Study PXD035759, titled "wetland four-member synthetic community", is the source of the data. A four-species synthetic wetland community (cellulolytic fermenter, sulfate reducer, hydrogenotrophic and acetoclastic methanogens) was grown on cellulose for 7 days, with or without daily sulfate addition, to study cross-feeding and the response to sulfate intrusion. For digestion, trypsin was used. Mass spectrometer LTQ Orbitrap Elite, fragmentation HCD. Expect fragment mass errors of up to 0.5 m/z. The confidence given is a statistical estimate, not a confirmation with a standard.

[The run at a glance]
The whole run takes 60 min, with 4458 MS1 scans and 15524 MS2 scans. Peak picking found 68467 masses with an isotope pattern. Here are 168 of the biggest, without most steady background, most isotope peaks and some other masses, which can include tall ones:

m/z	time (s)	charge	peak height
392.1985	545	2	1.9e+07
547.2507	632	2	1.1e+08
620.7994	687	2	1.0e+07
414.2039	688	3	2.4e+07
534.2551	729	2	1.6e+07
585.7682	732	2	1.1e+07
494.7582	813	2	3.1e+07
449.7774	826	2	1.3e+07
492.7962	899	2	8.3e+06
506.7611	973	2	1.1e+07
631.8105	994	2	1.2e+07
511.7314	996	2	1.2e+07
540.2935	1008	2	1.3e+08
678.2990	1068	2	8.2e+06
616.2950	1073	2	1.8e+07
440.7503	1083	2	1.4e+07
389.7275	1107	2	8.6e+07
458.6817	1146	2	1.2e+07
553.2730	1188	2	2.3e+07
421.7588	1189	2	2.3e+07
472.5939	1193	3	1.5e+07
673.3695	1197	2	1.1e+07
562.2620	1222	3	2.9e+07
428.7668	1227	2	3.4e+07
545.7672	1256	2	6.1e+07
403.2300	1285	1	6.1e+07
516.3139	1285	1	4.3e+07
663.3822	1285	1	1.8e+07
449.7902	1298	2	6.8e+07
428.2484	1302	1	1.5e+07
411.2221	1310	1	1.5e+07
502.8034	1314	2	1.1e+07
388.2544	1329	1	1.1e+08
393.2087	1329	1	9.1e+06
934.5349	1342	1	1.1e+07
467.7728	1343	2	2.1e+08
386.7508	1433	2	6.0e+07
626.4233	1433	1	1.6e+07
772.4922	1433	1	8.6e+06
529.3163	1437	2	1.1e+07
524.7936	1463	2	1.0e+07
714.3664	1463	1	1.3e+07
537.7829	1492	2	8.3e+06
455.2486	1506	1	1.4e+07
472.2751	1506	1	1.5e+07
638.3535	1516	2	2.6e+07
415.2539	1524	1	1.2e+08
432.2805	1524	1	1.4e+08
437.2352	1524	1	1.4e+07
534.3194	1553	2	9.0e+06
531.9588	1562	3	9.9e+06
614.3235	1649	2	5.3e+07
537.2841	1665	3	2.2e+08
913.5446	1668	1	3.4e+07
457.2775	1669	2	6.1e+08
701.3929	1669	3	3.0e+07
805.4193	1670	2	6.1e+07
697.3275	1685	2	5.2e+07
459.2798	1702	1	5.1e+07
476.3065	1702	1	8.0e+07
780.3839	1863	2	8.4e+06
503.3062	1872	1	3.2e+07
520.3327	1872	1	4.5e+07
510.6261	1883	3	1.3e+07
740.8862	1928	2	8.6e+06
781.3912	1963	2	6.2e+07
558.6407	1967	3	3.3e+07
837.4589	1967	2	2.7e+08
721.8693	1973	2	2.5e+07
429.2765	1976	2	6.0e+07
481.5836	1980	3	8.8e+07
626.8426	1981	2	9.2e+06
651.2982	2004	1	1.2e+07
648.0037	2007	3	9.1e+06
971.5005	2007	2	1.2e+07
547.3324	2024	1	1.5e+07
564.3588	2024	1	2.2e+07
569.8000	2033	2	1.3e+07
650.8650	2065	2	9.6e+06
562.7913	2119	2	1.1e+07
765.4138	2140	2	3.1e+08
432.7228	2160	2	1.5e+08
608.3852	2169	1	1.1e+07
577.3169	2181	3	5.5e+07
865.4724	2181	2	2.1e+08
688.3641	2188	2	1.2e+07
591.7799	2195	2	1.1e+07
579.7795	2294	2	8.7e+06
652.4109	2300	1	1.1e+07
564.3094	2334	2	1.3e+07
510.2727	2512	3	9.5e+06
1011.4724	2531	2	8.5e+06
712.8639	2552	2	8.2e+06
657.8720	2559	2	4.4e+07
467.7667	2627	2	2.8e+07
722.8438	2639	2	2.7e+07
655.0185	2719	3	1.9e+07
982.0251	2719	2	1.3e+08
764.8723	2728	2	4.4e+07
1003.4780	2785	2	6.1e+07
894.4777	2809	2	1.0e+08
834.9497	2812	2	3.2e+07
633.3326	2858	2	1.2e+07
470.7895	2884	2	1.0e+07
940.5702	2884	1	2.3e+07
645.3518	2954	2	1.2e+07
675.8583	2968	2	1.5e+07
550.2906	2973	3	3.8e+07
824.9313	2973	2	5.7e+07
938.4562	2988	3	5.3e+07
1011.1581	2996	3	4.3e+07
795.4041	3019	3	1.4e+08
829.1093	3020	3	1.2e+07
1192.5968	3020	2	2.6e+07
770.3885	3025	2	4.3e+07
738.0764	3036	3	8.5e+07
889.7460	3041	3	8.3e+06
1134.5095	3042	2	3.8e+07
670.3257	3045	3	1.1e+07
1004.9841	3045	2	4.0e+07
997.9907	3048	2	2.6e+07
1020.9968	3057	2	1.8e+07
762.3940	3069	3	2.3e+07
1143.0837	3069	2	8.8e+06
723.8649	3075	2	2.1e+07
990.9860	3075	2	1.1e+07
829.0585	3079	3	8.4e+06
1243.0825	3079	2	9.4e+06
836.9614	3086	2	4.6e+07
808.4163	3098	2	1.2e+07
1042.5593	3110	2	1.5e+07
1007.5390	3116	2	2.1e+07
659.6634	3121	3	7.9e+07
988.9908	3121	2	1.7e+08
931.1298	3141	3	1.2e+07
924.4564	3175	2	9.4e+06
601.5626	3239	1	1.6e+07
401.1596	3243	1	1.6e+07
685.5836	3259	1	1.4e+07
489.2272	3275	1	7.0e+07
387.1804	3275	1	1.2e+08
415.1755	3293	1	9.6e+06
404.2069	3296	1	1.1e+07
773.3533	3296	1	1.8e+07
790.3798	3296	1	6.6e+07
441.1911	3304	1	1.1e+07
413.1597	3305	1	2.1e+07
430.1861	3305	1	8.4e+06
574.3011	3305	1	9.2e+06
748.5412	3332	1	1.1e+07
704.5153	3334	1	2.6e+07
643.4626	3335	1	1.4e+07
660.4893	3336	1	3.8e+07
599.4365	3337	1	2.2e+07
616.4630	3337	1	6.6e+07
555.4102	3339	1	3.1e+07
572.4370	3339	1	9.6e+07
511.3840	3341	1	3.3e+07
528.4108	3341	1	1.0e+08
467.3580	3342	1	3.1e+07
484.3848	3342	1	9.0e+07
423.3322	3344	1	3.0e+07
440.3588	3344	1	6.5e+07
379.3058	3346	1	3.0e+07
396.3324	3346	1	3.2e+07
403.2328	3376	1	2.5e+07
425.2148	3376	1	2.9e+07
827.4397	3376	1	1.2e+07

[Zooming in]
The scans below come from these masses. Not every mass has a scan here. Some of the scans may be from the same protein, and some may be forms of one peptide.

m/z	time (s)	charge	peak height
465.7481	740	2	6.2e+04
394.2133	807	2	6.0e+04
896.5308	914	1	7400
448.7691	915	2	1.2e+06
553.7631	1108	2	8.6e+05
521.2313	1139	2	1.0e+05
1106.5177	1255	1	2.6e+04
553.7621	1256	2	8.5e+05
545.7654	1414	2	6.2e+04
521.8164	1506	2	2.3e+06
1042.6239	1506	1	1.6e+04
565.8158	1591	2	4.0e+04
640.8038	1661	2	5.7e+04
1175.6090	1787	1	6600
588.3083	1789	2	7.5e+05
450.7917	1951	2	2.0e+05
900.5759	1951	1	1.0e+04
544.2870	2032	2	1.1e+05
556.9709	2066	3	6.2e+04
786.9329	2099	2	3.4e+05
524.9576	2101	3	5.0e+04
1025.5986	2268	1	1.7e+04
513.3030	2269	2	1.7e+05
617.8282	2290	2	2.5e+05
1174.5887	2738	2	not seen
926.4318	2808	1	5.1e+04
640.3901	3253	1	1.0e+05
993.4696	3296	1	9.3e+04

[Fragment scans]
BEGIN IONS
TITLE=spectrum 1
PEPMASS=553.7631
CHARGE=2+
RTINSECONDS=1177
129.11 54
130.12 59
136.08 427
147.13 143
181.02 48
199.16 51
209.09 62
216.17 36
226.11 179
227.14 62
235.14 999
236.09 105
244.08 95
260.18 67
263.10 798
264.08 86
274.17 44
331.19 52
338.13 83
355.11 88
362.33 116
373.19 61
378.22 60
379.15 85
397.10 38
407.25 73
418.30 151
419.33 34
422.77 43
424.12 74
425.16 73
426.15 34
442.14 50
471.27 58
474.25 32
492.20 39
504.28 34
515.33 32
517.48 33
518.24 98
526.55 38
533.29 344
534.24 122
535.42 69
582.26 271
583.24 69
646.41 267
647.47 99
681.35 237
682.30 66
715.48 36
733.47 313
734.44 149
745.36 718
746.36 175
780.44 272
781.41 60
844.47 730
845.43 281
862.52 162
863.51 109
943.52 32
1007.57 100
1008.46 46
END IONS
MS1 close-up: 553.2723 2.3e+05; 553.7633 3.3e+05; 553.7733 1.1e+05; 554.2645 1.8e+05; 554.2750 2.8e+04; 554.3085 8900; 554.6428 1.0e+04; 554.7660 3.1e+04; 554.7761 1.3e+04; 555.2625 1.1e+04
Proposed peptide: VYVYGM[+15.9949]SGSK (99%)
Source protein: Uncharacterized protein (Ccel_2736, B8I7H4)
Peak assignments: {"147.13": "y1", "378.22": "y4", "745.36": "y7", "373.19": "y7^2+", "844.47": "y8", "422.77": "y8^2+", "1007.57": "y9", "504.28": "y9^2+", "263.10": "b2", "362.33": "b3", "129.11": "y1-H2O", "130.12": "y1-NH3", "216.17": "y2-H2O", "274.17": "y3-NH3", "235.14": "a2", "582.26": "y6 or b5", "136.08": "immonium Y", "746.36": "y7 iso1", "845.43": "y8 iso1", "1008.46": "y9 iso1"}

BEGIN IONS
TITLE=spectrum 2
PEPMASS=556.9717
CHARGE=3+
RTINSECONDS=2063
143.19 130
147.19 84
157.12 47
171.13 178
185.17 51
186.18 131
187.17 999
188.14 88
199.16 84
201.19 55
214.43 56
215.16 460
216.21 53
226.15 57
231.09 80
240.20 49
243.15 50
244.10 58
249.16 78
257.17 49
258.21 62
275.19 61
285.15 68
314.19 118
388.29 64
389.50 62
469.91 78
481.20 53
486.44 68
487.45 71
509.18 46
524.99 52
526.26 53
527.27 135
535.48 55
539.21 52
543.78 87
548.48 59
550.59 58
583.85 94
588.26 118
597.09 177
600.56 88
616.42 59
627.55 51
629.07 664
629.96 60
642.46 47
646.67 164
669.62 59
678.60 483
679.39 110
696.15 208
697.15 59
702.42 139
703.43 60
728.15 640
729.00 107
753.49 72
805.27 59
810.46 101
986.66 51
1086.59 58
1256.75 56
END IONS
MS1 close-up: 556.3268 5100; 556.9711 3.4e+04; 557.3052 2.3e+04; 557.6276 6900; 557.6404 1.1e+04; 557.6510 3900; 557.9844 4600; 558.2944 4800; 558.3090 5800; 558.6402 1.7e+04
Proposed peptide: TIVVGLDM[+15.9949]AHEVLQK (99%)
Source protein: Methyl-coenzyme M reductase subunit alpha (mcrA, F4BXY1, Methanothrix soehngenii)
Peak assignments: {"147.19": "y1", "275.19": "y2", "388.29": "y3", "487.45": "y4", "616.42": "y5", "753.49": "y6", "486.44": "y8^2+", "1086.59": "y9", "543.78": "y9^2+", "600.56": "y10^2+", "1256.75": "y11", "629.07": "y11^2+", "678.60": "y12^2+", "728.15": "y13^2+", "215.16": "b2", "314.19": "b3", "527.27": "b10^2+", "257.17": "y2-H2O", "258.21": "y2-NH3", "187.17": "a2"}

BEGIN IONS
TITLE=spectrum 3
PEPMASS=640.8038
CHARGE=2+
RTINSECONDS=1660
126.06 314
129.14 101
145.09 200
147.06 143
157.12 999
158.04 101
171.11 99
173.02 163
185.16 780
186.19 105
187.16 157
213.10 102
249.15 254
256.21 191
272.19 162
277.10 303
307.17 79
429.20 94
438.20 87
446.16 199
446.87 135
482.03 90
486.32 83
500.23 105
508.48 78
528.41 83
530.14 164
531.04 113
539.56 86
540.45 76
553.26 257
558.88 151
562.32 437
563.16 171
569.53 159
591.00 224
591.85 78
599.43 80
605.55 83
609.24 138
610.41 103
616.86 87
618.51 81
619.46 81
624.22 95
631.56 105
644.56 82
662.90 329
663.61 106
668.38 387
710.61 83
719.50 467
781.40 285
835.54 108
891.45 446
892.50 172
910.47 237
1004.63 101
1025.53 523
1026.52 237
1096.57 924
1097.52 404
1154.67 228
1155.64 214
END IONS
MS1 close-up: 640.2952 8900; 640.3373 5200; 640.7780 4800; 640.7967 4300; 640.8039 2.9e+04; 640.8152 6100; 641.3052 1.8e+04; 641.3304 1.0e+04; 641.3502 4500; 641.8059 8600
Proposed peptide: ALADEIDDQYK (99%)
Source protein: Methyl-coenzyme M reductase subunit alpha (mcrA, F4BXY1, Methanothrix soehngenii)
Peak assignments: {"147.06": "y1", "438.20": "y3", "553.26": "y4", "668.38": "y5", "781.40": "y6", "910.47": "y7", "1025.53": "y8", "1096.57": "y9", "605.55": "y10^2+", "185.16": "b2", "256.21": "b3", "500.23": "b5", "307.17": "b6^2+", "129.14": "y1-H2O", "157.12": "a2", "1026.52": "y8 iso1", "1097.52": "y9 iso1"}

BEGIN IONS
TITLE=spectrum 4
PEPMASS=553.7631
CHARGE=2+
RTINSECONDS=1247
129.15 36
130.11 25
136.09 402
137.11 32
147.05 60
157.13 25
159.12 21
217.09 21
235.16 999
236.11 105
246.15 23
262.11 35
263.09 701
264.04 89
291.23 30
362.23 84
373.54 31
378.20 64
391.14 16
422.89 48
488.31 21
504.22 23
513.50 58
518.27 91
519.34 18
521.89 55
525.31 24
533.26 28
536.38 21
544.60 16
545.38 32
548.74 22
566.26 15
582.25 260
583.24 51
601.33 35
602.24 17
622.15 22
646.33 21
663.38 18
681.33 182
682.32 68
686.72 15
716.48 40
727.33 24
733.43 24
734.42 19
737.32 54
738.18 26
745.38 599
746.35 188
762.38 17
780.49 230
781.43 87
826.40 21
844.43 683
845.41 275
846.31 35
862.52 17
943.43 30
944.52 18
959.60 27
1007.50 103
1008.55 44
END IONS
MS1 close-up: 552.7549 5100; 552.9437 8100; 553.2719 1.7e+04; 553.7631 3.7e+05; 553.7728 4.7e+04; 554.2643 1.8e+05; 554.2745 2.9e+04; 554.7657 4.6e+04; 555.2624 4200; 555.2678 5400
The same precursor as scan 1. Shared peaks include scan 1's b3, y1, y4, y7, y8, y8^2+, y9 and y9^2+.
Proposed peptide: VYVYGM[+15.9949]SGSK (99%)
Source protein: Uncharacterized protein (Ccel_2736, B8I7H4)
Peak assignments: {"147.05": "y1", "291.23": "y3", "378.20": "y4", "745.38": "y7", "844.43": "y8", "422.89": "y8^2+", "1007.50": "y9", "504.22": "y9^2+", "263.09": "b2", "362.23": "b3", "129.15": "y1-H2O", "217.09": "y2-NH3", "727.33": "y7-H2O", "826.40": "y8-H2O", "235.16": "a2", "582.25": "y6 or b5", "136.09": "immonium Y", "746.35": "y7 iso1", "845.41": "y8 iso1", "1008.55": "y9 iso1"}

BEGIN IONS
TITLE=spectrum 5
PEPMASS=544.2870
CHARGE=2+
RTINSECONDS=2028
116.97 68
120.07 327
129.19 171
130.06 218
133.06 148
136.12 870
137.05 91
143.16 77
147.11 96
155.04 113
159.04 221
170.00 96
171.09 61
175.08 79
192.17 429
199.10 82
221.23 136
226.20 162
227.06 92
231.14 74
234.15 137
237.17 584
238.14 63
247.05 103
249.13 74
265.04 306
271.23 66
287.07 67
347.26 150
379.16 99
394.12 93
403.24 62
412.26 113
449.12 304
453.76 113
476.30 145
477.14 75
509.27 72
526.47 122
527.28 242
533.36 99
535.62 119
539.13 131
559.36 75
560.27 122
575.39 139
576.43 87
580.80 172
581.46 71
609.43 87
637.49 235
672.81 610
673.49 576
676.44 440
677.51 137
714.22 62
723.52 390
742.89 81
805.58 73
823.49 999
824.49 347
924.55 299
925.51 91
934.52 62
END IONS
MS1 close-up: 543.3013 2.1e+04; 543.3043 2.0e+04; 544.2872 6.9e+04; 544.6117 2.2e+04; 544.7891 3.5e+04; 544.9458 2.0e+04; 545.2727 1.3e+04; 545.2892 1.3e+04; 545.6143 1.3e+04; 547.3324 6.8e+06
Proposed peptide: YTFTVELSK (99%)
Source protein: Atrophied bacterial Ig domain-containing protein (Ccel_3020, B8I8Y0)
Peak assignments: {"147.11": "y1", "234.15": "y2", "347.26": "y3", "476.30": "y4", "575.39": "y5", "676.44": "y6", "823.49": "y7", "924.55": "y8", "265.04": "b2", "412.26": "b3", "129.19": "y1-H2O", "805.58": "y7-H2O", "403.24": "y7-H2O^2+", "247.05": "b2-H2O", "394.12": "b3-H2O", "237.17": "a2", "120.07": "immonium F", "677.51": "y6 iso1", "824.49": "y7 iso1", "925.51": "y8 iso1"}

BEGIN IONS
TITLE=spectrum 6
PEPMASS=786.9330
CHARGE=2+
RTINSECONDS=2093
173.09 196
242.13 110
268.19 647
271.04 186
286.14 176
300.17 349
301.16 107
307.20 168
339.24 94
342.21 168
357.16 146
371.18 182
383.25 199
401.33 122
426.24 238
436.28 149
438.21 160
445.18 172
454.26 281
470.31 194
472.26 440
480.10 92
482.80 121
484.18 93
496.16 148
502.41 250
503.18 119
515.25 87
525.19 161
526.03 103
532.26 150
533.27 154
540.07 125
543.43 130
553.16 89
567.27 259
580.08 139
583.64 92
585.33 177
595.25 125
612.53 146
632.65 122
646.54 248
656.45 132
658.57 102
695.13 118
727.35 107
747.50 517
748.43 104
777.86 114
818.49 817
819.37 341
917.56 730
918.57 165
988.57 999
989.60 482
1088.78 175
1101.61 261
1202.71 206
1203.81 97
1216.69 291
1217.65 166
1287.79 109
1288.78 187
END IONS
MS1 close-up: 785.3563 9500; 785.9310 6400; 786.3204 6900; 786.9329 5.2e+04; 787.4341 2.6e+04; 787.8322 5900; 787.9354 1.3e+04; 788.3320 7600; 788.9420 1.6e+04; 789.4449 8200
Proposed peptide: ATIADIAVATNSGQIK (99%)
Source protein: Enolase (eno, B8I4U1)
Peak assignments: {"445.18": "y4", "532.26": "y5", "747.50": "y7", "818.49": "y8", "917.56": "y9", "988.57": "y10", "1101.61": "y11", "1216.69": "y12", "1287.79": "y13", "173.09": "b2", "286.14": "b3", "357.16": "b4", "472.26": "b5", "585.33": "b6", "656.45": "b7", "242.13": "y2-H2O", "268.19": "b3-H2O", "339.24": "b4-H2O", "454.26": "b5-H2O", "567.27": "b6-H2O", "777.86": "prec-H2O^2+", "748.43": "y7 iso1", "819.37": "y8 iso1", "918.57": "y9 iso1", "989.60": "y10 iso1", "1217.65": "y12 iso1"}

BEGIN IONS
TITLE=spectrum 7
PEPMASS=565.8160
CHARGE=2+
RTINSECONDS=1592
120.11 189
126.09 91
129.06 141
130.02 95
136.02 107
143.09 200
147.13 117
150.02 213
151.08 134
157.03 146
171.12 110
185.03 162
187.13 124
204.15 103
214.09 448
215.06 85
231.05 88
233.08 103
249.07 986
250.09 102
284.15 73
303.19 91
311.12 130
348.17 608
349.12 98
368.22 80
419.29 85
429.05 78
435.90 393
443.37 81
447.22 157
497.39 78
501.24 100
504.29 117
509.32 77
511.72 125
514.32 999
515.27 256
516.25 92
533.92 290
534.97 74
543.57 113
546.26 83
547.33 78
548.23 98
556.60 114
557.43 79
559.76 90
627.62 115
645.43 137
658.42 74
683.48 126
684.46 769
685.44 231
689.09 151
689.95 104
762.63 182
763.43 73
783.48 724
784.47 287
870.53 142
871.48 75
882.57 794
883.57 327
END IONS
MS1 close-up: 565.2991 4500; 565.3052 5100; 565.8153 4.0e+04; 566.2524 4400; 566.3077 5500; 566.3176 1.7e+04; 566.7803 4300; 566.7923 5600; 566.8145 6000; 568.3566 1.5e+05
Proposed peptide: TM[+15.9949]VVGIPNVGK (99%)
Source protein: Ribosome biogenesis GTPase A (Ccel_0716, B8I7T8)
Peak assignments: {"147.13": "y1", "204.15": "y2", "303.19": "y3", "514.32": "y5", "684.46": "y7", "783.48": "y8", "882.57": "y9", "249.07": "b2", "348.17": "b3", "447.22": "b4", "504.29": "b5", "187.13": "y2-NH3", "497.39": "y5-NH3", "231.05": "b2-H2O", "419.29": "a4", "515.27": "y5 iso1", "685.44": "y7 iso1", "784.47": "y8 iso1", "883.57": "y9 iso1"}

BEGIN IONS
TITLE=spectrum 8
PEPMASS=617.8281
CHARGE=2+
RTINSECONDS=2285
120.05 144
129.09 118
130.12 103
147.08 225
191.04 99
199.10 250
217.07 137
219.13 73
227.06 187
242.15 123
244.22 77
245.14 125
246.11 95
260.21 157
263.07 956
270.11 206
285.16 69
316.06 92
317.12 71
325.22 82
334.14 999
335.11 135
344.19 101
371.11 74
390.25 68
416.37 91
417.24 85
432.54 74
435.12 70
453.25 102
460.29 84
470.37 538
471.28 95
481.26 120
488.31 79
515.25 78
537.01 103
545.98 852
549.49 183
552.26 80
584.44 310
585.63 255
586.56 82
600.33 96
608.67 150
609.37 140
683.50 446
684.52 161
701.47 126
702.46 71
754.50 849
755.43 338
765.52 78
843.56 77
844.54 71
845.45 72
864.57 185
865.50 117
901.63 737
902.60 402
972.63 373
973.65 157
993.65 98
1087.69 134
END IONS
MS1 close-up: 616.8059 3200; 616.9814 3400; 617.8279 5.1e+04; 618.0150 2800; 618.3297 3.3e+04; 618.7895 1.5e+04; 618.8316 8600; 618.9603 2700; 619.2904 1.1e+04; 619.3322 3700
Proposed peptide: M[+15.9949]DAFAVNPLIK (99%)
Source protein: Methyl-coenzyme M reductase subunit alpha (mcrA, F4BXY1, Methanothrix soehngenii)
Peak assignments: {"147.08": "y1", "260.21": "y2", "470.37": "y4", "584.44": "y5", "683.50": "y6", "754.50": "y7", "901.63": "y8", "972.63": "y9", "1087.69": "y10", "263.07": "b2", "334.14": "b3", "481.26": "b4", "552.26": "b5", "765.52": "b7", "129.09": "y1-H2O", "242.15": "y2-H2O", "245.14": "b2-H2O", "316.06": "b3-H2O", "845.45": "b8-NH3", "453.25": "a4", "608.67": "prec-H2O^2+", "471.28": "y4 iso1", "684.52": "y6 iso1", "755.43": "y7 iso1", "902.60": "y8 iso1", "973.65": "y9 iso1"}

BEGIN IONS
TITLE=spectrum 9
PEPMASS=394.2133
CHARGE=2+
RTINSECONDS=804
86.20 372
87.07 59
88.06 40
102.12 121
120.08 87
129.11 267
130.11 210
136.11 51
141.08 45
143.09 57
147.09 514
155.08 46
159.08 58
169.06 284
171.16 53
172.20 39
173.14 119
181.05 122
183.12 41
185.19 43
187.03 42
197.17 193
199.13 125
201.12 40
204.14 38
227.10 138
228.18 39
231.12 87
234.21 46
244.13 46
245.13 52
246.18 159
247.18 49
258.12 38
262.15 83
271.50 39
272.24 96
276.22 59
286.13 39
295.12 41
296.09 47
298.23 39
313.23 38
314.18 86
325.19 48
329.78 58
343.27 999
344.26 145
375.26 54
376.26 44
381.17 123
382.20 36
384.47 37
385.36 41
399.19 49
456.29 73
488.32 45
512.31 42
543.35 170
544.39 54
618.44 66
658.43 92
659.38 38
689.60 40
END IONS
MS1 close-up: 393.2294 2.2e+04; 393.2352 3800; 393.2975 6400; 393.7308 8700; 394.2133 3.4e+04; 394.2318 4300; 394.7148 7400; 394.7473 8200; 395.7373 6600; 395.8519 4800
Proposed peptide: EDSLPVK (99%)
Source protein: Hydrogenase expression/formation protein HypE (Ccel_0465, B8I6F5)
Peak assignments: {"147.09": "y1", "246.18": "y2", "343.27": "y3", "456.29": "y4", "543.35": "y5", "272.24": "y5^2+", "658.43": "y6", "245.13": "b2", "129.11": "y1-H2O", "325.19": "y3-H2O", "227.10": "b2-H2O", "314.18": "b3-H2O", "102.12": "a1", "86.20": "immonium L/I", "544.39": "y5 iso1", "659.38": "y6 iso1"}

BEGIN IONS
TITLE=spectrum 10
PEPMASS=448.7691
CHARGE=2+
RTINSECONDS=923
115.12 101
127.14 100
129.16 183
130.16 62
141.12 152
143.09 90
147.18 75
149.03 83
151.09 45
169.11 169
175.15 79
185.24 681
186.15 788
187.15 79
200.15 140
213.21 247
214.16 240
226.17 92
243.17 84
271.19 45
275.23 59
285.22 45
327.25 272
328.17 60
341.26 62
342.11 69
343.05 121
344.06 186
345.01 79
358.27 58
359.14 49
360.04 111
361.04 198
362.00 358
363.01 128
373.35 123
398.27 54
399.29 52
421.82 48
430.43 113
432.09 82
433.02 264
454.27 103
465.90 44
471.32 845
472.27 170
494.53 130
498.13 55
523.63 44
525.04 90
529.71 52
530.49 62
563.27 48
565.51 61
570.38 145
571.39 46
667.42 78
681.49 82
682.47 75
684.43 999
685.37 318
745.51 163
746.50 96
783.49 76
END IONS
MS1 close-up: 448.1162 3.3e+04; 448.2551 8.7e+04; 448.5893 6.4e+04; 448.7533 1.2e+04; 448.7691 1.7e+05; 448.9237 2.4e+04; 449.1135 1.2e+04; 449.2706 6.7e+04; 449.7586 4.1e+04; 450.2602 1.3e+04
Proposed peptide: LVNVPQAR (99%)
Source protein: 3-phosphoshikimate 1-carboxyvinyltransferase (aroA, B8I5M2)
Peak assignments: {"175.15": "y1", "471.32": "y4", "570.38": "y5", "684.43": "y6", "783.49": "y7", "213.21": "b2", "327.25": "b3", "454.27": "y4-NH3", "667.42": "y6-NH3", "185.24": "a2", "398.27": "a4", "472.27": "y4 iso1", "571.39": "y5 iso1", "685.37": "y6 iso1"}

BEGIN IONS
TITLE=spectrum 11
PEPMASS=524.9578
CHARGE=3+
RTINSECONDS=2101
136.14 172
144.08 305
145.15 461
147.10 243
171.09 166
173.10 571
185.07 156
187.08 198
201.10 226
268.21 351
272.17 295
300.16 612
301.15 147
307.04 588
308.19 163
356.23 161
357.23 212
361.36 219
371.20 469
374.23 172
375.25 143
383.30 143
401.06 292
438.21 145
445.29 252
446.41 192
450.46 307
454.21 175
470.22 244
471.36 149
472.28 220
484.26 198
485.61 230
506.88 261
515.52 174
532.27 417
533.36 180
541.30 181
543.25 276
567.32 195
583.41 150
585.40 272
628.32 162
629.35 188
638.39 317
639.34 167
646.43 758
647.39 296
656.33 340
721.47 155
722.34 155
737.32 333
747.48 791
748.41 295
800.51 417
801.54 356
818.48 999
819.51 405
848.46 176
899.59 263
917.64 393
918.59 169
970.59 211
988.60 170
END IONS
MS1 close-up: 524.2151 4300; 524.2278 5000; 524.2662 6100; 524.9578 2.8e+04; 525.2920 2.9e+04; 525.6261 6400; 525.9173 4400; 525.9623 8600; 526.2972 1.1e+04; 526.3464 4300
The same neutral mass as scan 6, at another charge and at about the same time. Recurring here: that scan's b6, b7, y4, y5, y7, y8, y9 and y10.
Proposed peptide: ATIADIAVATNSGQIK (99%)
Source protein: Enolase (eno, B8I4U1)
Peak assignments: {"147.10": "y1", "445.29": "y4", "532.27": "y5", "646.43": "y6", "747.48": "y7", "374.23": "y7^2+", "818.48": "y8", "917.64": "y9", "988.60": "y10", "173.10": "b2", "357.23": "b4", "472.28": "b5", "585.40": "b6", "656.33": "b7", "629.35": "y6-NH3", "970.59": "y10-H2O", "268.21": "b3-H2O", "638.39": "b7-H2O", "145.15": "a2", "899.59": "y9-H2O or a10", "533.36": "y5 iso1", "639.34": "b7-H2O iso1", "647.39": "y6 iso1", "748.41": "y7 iso1", "819.51": "y8 iso1", "918.59": "y9 iso1"}

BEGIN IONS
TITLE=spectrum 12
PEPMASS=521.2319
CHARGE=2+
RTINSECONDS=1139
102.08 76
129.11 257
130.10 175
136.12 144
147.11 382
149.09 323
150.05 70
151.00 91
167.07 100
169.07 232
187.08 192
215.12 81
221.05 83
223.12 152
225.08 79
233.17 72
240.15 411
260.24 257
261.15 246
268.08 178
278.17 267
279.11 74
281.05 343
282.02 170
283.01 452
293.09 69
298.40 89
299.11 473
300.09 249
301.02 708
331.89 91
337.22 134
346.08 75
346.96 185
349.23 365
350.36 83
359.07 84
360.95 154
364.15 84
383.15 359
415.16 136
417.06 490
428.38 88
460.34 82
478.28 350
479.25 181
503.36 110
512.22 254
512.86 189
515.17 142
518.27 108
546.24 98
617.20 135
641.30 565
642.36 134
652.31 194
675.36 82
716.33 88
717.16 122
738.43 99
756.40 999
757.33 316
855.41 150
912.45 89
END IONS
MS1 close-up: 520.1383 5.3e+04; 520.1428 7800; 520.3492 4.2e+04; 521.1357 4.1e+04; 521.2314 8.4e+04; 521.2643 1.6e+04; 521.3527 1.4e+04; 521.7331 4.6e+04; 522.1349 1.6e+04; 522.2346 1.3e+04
Proposed peptide: EGVDYEAMK (99%)
Source protein: Pyridoxamine 5'-phosphate oxidase-related, FMN-binding protein (MCON_0501, F4BWV6, Methanothrix soehngenii)
Peak assignments: {"147.11": "y1", "278.17": "y2", "349.23": "y3", "478.28": "y4", "641.30": "y5", "756.40": "y6", "855.41": "y7", "428.38": "y7^2+", "912.45": "y8", "187.08": "b2", "129.11": "y1-H2O", "260.24": "y2-H2O", "169.07": "b2-H2O", "268.08": "b3-H2O", "383.15": "b4-H2O", "546.24": "b5-H2O", "675.36": "b6-H2O", "102.08": "a1", "512.22": "prec-H2O^2+", "136.12": "immonium Y", "350.36": "y3 iso1", "642.36": "y5 iso1", "757.33": "y6 iso1"}

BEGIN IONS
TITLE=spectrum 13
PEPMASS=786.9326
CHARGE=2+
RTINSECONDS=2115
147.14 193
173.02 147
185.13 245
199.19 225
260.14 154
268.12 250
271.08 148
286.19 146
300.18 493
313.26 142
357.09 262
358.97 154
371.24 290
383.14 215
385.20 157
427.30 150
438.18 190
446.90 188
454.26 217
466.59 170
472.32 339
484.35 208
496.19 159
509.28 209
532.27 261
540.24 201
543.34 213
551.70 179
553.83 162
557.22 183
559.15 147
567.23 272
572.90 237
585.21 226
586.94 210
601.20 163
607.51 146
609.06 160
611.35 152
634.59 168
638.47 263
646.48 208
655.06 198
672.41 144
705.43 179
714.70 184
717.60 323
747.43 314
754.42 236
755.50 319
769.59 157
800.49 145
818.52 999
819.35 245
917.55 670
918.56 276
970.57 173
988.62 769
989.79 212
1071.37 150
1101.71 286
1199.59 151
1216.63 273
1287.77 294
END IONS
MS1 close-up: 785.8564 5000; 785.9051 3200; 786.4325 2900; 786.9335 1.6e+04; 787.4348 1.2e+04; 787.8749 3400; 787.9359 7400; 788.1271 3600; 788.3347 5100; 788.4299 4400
The same precursor as scan 6 and at about the same time. The peaks in common include that scan's y5, y7, y8, y9, y10, y11, y12 and y13.
Proposed peptide: ATIADIAVATNSGQIK (99%)
Source protein: Enolase (eno, B8I4U1)
Peak assignments: {"147.14": "y1", "260.14": "y2", "532.27": "y5", "646.48": "y6", "747.43": "y7", "818.52": "y8", "917.55": "y9", "988.62": "y10", "1101.71": "y11", "1216.63": "y12", "609.06": "y12^2+", "1287.77": "y13", "173.02": "b2", "286.19": "b3", "472.32": "b5", "755.50": "b8", "371.24": "y3-NH3", "427.30": "y4-H2O", "800.49": "y8-H2O", "970.57": "y10-H2O", "268.12": "b3-H2O", "454.26": "b5-H2O", "638.47": "b7-H2O", "819.35": "y8 iso1", "918.56": "y9 iso1", "989.79": "y10 iso1"}

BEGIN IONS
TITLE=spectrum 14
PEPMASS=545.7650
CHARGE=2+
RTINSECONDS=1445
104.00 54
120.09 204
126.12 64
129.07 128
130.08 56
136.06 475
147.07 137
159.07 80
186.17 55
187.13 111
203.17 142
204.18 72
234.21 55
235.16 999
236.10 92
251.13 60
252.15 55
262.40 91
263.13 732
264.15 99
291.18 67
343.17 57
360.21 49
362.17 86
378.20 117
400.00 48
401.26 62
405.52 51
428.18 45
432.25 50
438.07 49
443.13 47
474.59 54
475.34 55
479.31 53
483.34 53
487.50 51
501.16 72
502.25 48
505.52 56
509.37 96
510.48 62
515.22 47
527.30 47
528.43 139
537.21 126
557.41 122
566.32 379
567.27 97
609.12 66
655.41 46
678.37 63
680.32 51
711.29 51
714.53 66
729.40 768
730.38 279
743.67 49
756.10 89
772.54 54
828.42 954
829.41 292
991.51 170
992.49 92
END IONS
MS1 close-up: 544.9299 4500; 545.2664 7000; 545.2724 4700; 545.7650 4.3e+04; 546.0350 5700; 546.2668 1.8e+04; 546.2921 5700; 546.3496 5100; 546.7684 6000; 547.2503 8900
Relative to scan 1, the neutral mass is about 16.00 Da lighter. Recurring here: that scan's b2, b3, y1 and y4. Shifted by that mass: that scan's y7 to 729.40, y8 to 828.42, y9 to 991.51.
Proposed peptide: VYVYGMSGSK (99%)
Source protein: Uncharacterized protein (Ccel_2736, B8I7H4)
Peak assignments: {"147.07": "y1", "234.21": "y2", "291.18": "y3", "378.20": "y4", "509.37": "y5", "566.32": "y6", "729.40": "y7", "828.42": "y8", "991.51": "y9", "263.13": "b2", "362.17": "b3", "129.07": "y1-H2O", "360.21": "y4-H2O", "711.29": "y7-H2O", "235.16": "a2", "104.00": "immonium M", "136.06": "immonium Y", "567.27": "y6 iso1", "730.38": "y7 iso1", "829.41": "y8 iso1", "992.49": "y9 iso1"}

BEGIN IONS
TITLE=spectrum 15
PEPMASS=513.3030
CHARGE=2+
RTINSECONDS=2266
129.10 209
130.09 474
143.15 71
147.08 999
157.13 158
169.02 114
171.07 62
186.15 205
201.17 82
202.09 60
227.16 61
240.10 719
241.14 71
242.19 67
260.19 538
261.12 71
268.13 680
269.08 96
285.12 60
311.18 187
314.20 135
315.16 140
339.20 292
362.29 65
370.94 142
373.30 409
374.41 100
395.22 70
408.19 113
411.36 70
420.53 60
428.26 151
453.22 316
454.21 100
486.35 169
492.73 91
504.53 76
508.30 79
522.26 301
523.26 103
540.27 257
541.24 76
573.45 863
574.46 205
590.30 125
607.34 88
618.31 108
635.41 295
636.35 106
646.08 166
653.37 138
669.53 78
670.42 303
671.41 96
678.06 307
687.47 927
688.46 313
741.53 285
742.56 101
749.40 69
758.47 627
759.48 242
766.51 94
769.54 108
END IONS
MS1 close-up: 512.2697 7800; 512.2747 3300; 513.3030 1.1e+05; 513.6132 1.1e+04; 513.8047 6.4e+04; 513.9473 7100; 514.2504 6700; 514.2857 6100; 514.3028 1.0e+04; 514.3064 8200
Proposed peptide: [-17.0265]-QGVANSILIK (99%)
Source protein: Enolase (eno, B8I4U1)
Peak assignments: {"147.08": "y1", "260.19": "y2", "373.30": "y3", "486.35": "y4", "573.45": "y5", "687.47": "y6", "758.47": "y7", "169.02": "b2", "268.13": "b3", "339.20": "b4", "453.22": "b5", "540.27": "b6", "653.37": "b7", "766.51": "b8", "129.10": "y1-H2O", "669.53": "y6-H2O", "522.26": "b6-H2O", "635.41": "b7-H2O", "749.40": "b8-NH3", "240.10": "a3", "311.18": "a4", "504.53": "prec-H2O^2+", "374.41": "y3 iso1", "454.21": "b5 iso1", "541.24": "b6 iso1", "574.46": "y5 iso1", "688.46": "y6 iso1", "759.48": "y7 iso1"}

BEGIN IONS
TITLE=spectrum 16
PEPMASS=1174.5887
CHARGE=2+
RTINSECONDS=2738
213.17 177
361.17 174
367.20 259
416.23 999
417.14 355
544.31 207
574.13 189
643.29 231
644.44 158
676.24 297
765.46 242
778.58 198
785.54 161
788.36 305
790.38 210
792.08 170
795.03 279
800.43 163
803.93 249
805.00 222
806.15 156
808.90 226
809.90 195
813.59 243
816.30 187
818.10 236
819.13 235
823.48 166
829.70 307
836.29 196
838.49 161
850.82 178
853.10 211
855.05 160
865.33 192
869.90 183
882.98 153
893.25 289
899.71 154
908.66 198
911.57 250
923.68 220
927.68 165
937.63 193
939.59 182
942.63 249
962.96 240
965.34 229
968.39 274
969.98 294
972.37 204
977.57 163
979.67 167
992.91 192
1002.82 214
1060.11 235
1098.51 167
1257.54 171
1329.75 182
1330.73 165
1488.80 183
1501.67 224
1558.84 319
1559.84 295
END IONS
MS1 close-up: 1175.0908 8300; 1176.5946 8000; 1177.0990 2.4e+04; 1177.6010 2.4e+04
Proposed peptide: LVFTTDLGGDGTIDNSVVQPGSR (90%)
Source protein: Hemolysin-type calcium-binding repeat protein (DVU_1012, Q72DB7, Nitratidesulfovibrio vulgaris)
Peak assignments: {"416.23": "y4", "643.29": "y6", "829.70": "y8", "1329.75": "y13", "1501.67": "y15", "1558.84": "y16", "213.17": "b2", "790.38": "b7", "544.31": "y5 or b5-H2O", "417.14": "y4 iso1", "1330.73": "y13 iso1", "1559.84": "y16 iso1"}

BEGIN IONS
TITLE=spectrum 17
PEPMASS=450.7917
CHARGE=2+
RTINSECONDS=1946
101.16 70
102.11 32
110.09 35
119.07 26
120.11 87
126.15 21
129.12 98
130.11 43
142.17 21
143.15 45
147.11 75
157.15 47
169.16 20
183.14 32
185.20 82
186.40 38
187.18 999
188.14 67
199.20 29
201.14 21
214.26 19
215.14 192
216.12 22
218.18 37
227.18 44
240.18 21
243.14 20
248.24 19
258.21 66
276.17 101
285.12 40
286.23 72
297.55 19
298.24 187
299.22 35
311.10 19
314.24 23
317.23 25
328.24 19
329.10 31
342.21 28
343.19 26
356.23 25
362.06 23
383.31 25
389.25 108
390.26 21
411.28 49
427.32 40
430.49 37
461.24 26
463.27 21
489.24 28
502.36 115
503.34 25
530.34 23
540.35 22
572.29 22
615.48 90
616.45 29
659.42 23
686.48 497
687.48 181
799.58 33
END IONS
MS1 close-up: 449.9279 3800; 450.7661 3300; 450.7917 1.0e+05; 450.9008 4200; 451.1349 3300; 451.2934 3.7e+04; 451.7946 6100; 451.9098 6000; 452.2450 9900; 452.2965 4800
Proposed peptide: TLAILIEK (99%)
Source protein: Threonine--tRNA ligase (thrS, B8I1C9)
Peak assignments: {"147.11": "y1", "276.17": "y2", "389.25": "y3", "502.36": "y4", "615.48": "y5", "686.48": "y6", "799.58": "y7", "215.14": "b2", "286.23": "b3", "129.12": "y1-H2O", "187.18": "a2", "390.26": "y3 iso1", "503.34": "y4 iso1", "616.45": "y5 iso1", "687.48": "y6 iso1"}

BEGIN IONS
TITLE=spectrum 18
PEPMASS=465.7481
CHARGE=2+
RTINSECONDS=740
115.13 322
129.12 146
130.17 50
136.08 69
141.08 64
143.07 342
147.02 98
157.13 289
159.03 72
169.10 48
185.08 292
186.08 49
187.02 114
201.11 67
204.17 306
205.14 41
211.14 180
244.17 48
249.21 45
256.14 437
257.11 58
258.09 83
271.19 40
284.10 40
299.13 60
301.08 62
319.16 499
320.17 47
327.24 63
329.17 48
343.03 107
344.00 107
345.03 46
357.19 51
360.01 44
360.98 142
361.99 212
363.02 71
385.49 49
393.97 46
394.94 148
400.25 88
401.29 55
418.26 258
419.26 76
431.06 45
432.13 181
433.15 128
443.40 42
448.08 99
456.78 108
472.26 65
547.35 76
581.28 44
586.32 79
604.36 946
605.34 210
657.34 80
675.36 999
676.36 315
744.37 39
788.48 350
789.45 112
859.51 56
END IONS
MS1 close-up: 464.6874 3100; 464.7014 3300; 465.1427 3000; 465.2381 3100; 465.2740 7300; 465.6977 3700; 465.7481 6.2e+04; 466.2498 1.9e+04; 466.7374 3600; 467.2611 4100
Proposed peptide: AALAGEVDGK (99%)
Source protein: Threonine--tRNA ligase (thrS, B8I1C9)
Peak assignments: {"147.02": "y1", "204.17": "y2", "319.16": "y3", "418.26": "y4", "547.35": "y5", "604.36": "y6", "675.36": "y7", "788.48": "y8", "394.94": "y8^2+", "859.51": "y9", "143.07": "b2", "256.14": "b3", "327.24": "b4", "129.12": "y1-H2O", "400.25": "y4-H2O", "586.32": "y6-H2O", "657.34": "y7-H2O", "115.13": "a2", "456.78": "prec-H2O^2+", "419.26": "y4 iso1", "605.34": "y6 iso1", "676.36": "y7 iso1", "789.45": "y8 iso1"}

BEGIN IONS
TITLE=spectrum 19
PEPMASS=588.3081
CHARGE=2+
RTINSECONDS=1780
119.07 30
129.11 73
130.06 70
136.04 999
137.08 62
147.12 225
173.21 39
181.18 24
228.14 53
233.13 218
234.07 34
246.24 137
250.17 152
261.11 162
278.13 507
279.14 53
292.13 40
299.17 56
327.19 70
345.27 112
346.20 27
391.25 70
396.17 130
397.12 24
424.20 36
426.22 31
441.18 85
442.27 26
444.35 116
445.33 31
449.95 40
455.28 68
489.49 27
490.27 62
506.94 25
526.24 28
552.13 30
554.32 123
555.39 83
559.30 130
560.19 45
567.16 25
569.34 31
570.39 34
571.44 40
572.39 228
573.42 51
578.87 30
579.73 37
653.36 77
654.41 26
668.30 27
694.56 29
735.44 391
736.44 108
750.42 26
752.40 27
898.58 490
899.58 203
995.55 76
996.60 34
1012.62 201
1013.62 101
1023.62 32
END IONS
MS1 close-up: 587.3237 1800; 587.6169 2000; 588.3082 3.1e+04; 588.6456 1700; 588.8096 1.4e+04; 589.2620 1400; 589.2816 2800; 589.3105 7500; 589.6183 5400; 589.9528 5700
Proposed peptide: YNYYQVVVK (99%)
Source protein: Uncharacterized protein (Ccel_2736, B8I7H4)
Peak assignments: {"147.12": "y1", "246.24": "y2", "345.27": "y3", "444.35": "y4", "572.39": "y5", "735.44": "y6", "898.58": "y7", "1012.62": "y8", "506.94": "y8^2+", "278.13": "b2", "441.18": "b3", "129.11": "y1-H2O", "228.14": "y2-H2O", "327.19": "y3-H2O", "995.55": "y8-NH3", "261.11": "b2-NH3", "424.20": "b3-NH3", "250.17": "a2", "442.27": "b3 iso1", "445.33": "y4 iso1", "573.42": "y5 iso1", "736.44": "y6 iso1", "899.58": "y7 iso1", "996.60": "y8-NH3 iso1", "1013.62": "y8 iso1"}

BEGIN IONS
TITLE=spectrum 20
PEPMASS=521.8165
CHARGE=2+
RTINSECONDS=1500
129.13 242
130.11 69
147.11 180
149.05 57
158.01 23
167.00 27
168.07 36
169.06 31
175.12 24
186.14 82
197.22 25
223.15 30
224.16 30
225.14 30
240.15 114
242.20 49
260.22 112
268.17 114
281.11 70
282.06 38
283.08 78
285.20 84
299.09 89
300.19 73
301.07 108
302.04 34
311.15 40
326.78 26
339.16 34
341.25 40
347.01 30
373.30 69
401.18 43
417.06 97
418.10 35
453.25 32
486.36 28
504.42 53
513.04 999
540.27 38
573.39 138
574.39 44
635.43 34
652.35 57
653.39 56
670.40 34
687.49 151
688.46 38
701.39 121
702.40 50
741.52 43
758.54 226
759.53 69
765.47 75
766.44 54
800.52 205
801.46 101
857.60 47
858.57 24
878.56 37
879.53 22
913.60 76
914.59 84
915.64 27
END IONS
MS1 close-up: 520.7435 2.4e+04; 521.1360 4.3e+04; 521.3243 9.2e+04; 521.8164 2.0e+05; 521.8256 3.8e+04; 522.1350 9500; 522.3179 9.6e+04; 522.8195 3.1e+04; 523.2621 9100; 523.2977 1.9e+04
Relative to scan 15, this peptide measures about 17.03 Da heavier. Shared peaks include scan 15's y1, y2, y3, y4, y5, y6 and y7. Moved by the same mass: that scan's b2 to 186.14, b3 to 285.20.
Proposed peptide: QGVANSILIK (99%)
Source protein: Enolase (eno, B8I4U1)
Peak assignments: {"147.11": "y1", "260.22": "y2", "373.30": "y3", "486.36": "y4", "573.39": "y5", "687.49": "y6", "758.54": "y7", "857.60": "y8", "914.59": "y9", "186.14": "b2", "285.20": "b3", "129.13": "y1-H2O", "242.20": "y2-H2O", "741.52": "y7-NH3", "168.07": "b2-H2O", "268.17": "b3-NH3", "339.16": "b4-NH3", "453.25": "b5-NH3", "540.27": "b6-NH3", "652.35": "b7-H2O", "765.47": "b8-H2O", "878.56": "b9-H2O", "513.04": "prec-H2O^2+", "574.39": "y5 iso1", "688.46": "y6 iso1", "759.53": "y7 iso1", "858.57": "y8 iso1", "915.64": "y9 iso1"}

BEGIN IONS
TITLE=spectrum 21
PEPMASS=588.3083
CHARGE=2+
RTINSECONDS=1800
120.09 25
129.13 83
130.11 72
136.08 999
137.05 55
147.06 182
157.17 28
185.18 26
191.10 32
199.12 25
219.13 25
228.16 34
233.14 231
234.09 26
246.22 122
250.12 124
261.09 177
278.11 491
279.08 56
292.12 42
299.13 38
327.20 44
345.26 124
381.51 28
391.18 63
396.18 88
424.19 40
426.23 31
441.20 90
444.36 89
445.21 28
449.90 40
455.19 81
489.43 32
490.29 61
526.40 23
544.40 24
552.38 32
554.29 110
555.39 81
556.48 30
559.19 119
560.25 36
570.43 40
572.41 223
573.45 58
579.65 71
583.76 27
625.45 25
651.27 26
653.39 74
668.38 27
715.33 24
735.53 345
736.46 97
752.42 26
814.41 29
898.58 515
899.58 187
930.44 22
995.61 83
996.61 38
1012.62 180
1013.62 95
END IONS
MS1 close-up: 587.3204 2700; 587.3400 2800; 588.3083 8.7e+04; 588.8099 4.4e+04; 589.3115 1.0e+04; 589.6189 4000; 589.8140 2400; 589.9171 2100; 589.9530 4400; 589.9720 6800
The same precursor as scan 19 and at about the same time. Recurring here: scan 19's y1, y2, y3, y4, y5, y6, y7 and y8.
Proposed peptide: YNYYQVVVK (99%)
Source protein: Uncharacterized protein (Ccel_2736, B8I7H4)
Peak assignments: {"147.06": "y1", "246.22": "y2", "345.26": "y3", "444.36": "y4", "572.41": "y5", "735.53": "y6", "898.58": "y7", "449.90": "y7^2+", "1012.62": "y8", "278.11": "b2", "441.20": "b3", "930.44": "b7", "129.13": "y1-H2O", "228.16": "y2-H2O", "327.20": "y3-H2O", "995.61": "y8-NH3", "261.09": "b2-NH3", "424.19": "b3-NH3", "715.33": "b5-NH3", "814.41": "b6-NH3", "250.12": "a2", "445.21": "y4 iso1", "573.45": "y5 iso1", "736.46": "y6 iso1", "899.58": "y7 iso1", "996.61": "y8-NH3 iso1", "1013.62": "y8 iso1"}

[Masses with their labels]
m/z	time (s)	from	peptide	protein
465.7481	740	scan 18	AALAGEVDGK	thrS
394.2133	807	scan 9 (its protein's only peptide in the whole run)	EDSLPVK	Hydrogenase expression/formation protein HypE (B8I6F5) (rests on one peptide)
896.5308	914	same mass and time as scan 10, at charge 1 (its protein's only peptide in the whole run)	LVNVPQAR	aroA (rests on one peptide)
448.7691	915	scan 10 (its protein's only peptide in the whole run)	LVNVPQAR	aroA (rests on one peptide)
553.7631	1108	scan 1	VYVYGM[+15.9949]SGSK	Uncharacterized protein (B8I7H4)
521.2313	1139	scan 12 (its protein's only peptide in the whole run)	EGVDYEAMK	Pyridoxamine 5'-phosphate oxidase-related, FMN-binding protein (F4BWV6) (rests on one peptide)
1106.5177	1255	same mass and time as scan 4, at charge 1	VYVYGM[+15.9949]SGSK	Uncharacterized protein (B8I7H4)
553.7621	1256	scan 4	VYVYGM[+15.9949]SGSK	Uncharacterized protein (B8I7H4)
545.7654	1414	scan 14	VYVYGMSGSK	Uncharacterized protein (B8I7H4)
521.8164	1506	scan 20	QGVANSILIK	eno
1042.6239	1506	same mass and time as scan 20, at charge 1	QGVANSILIK	eno
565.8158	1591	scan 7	TM[+15.9949]VVGIPNVGK	Ribosome biogenesis GTPase A (B8I7T8)
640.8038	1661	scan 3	ALADEIDDQYK	mcrA
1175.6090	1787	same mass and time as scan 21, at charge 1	YNYYQVVVK	Uncharacterized protein (B8I7H4)
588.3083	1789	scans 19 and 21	YNYYQVVVK	Uncharacterized protein (B8I7H4)
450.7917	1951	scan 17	TLAILIEK	thrS
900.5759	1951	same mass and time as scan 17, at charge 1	TLAILIEK	thrS
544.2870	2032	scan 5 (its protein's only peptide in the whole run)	YTFTVELSK	Atrophied bacterial Ig domain-containing protein (B8I8Y0) (rests on one peptide)
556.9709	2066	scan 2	TIVVGLDM[+15.9949]AHEVLQK	mcrA
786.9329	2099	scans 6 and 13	ATIADIAVATNSGQIK	eno
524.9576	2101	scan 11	ATIADIAVATNSGQIK	eno
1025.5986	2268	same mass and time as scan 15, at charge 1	[-17.0265]-QGVANSILIK	eno
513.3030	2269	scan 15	[-17.0265]-QGVANSILIK	eno
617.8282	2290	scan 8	M[+15.9949]DAFAVNPLIK	mcrA
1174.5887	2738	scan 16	LVFTTDLGGDGTIDNSVVQPGSR	Hemolysin-type calcium-binding repeat protein (Q72DB7)
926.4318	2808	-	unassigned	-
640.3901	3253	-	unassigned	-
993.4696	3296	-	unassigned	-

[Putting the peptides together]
- Scans 1, 4, 14, 19 and 21: 2 peptides of Uncharacterized protein (Ccel_2736, B8I7H4). These scans cover residues 69-77 and 118-127 of its 138 residues.
- Scans 2, 3 and 8: 3 peptides of Methyl-coenzyme M reductase subunit alpha (mcrA, F4BXY1, Methanothrix soehngenii). These scans cover residues 112-126, 179-189 and 509-519 of its 559 residues.
- Scans 6, 11, 13, 15 and 20: 2 peptides of Enolase (eno, B8I4U1). These scans cover residues 332-341 and 377-392 of its 431 residues.
- Scans 17 and 18: 2 peptides of Threonine--tRNA ligase (thrS, B8I1C9). These scans cover residues 34-43 and 529-536 of its 645 residues.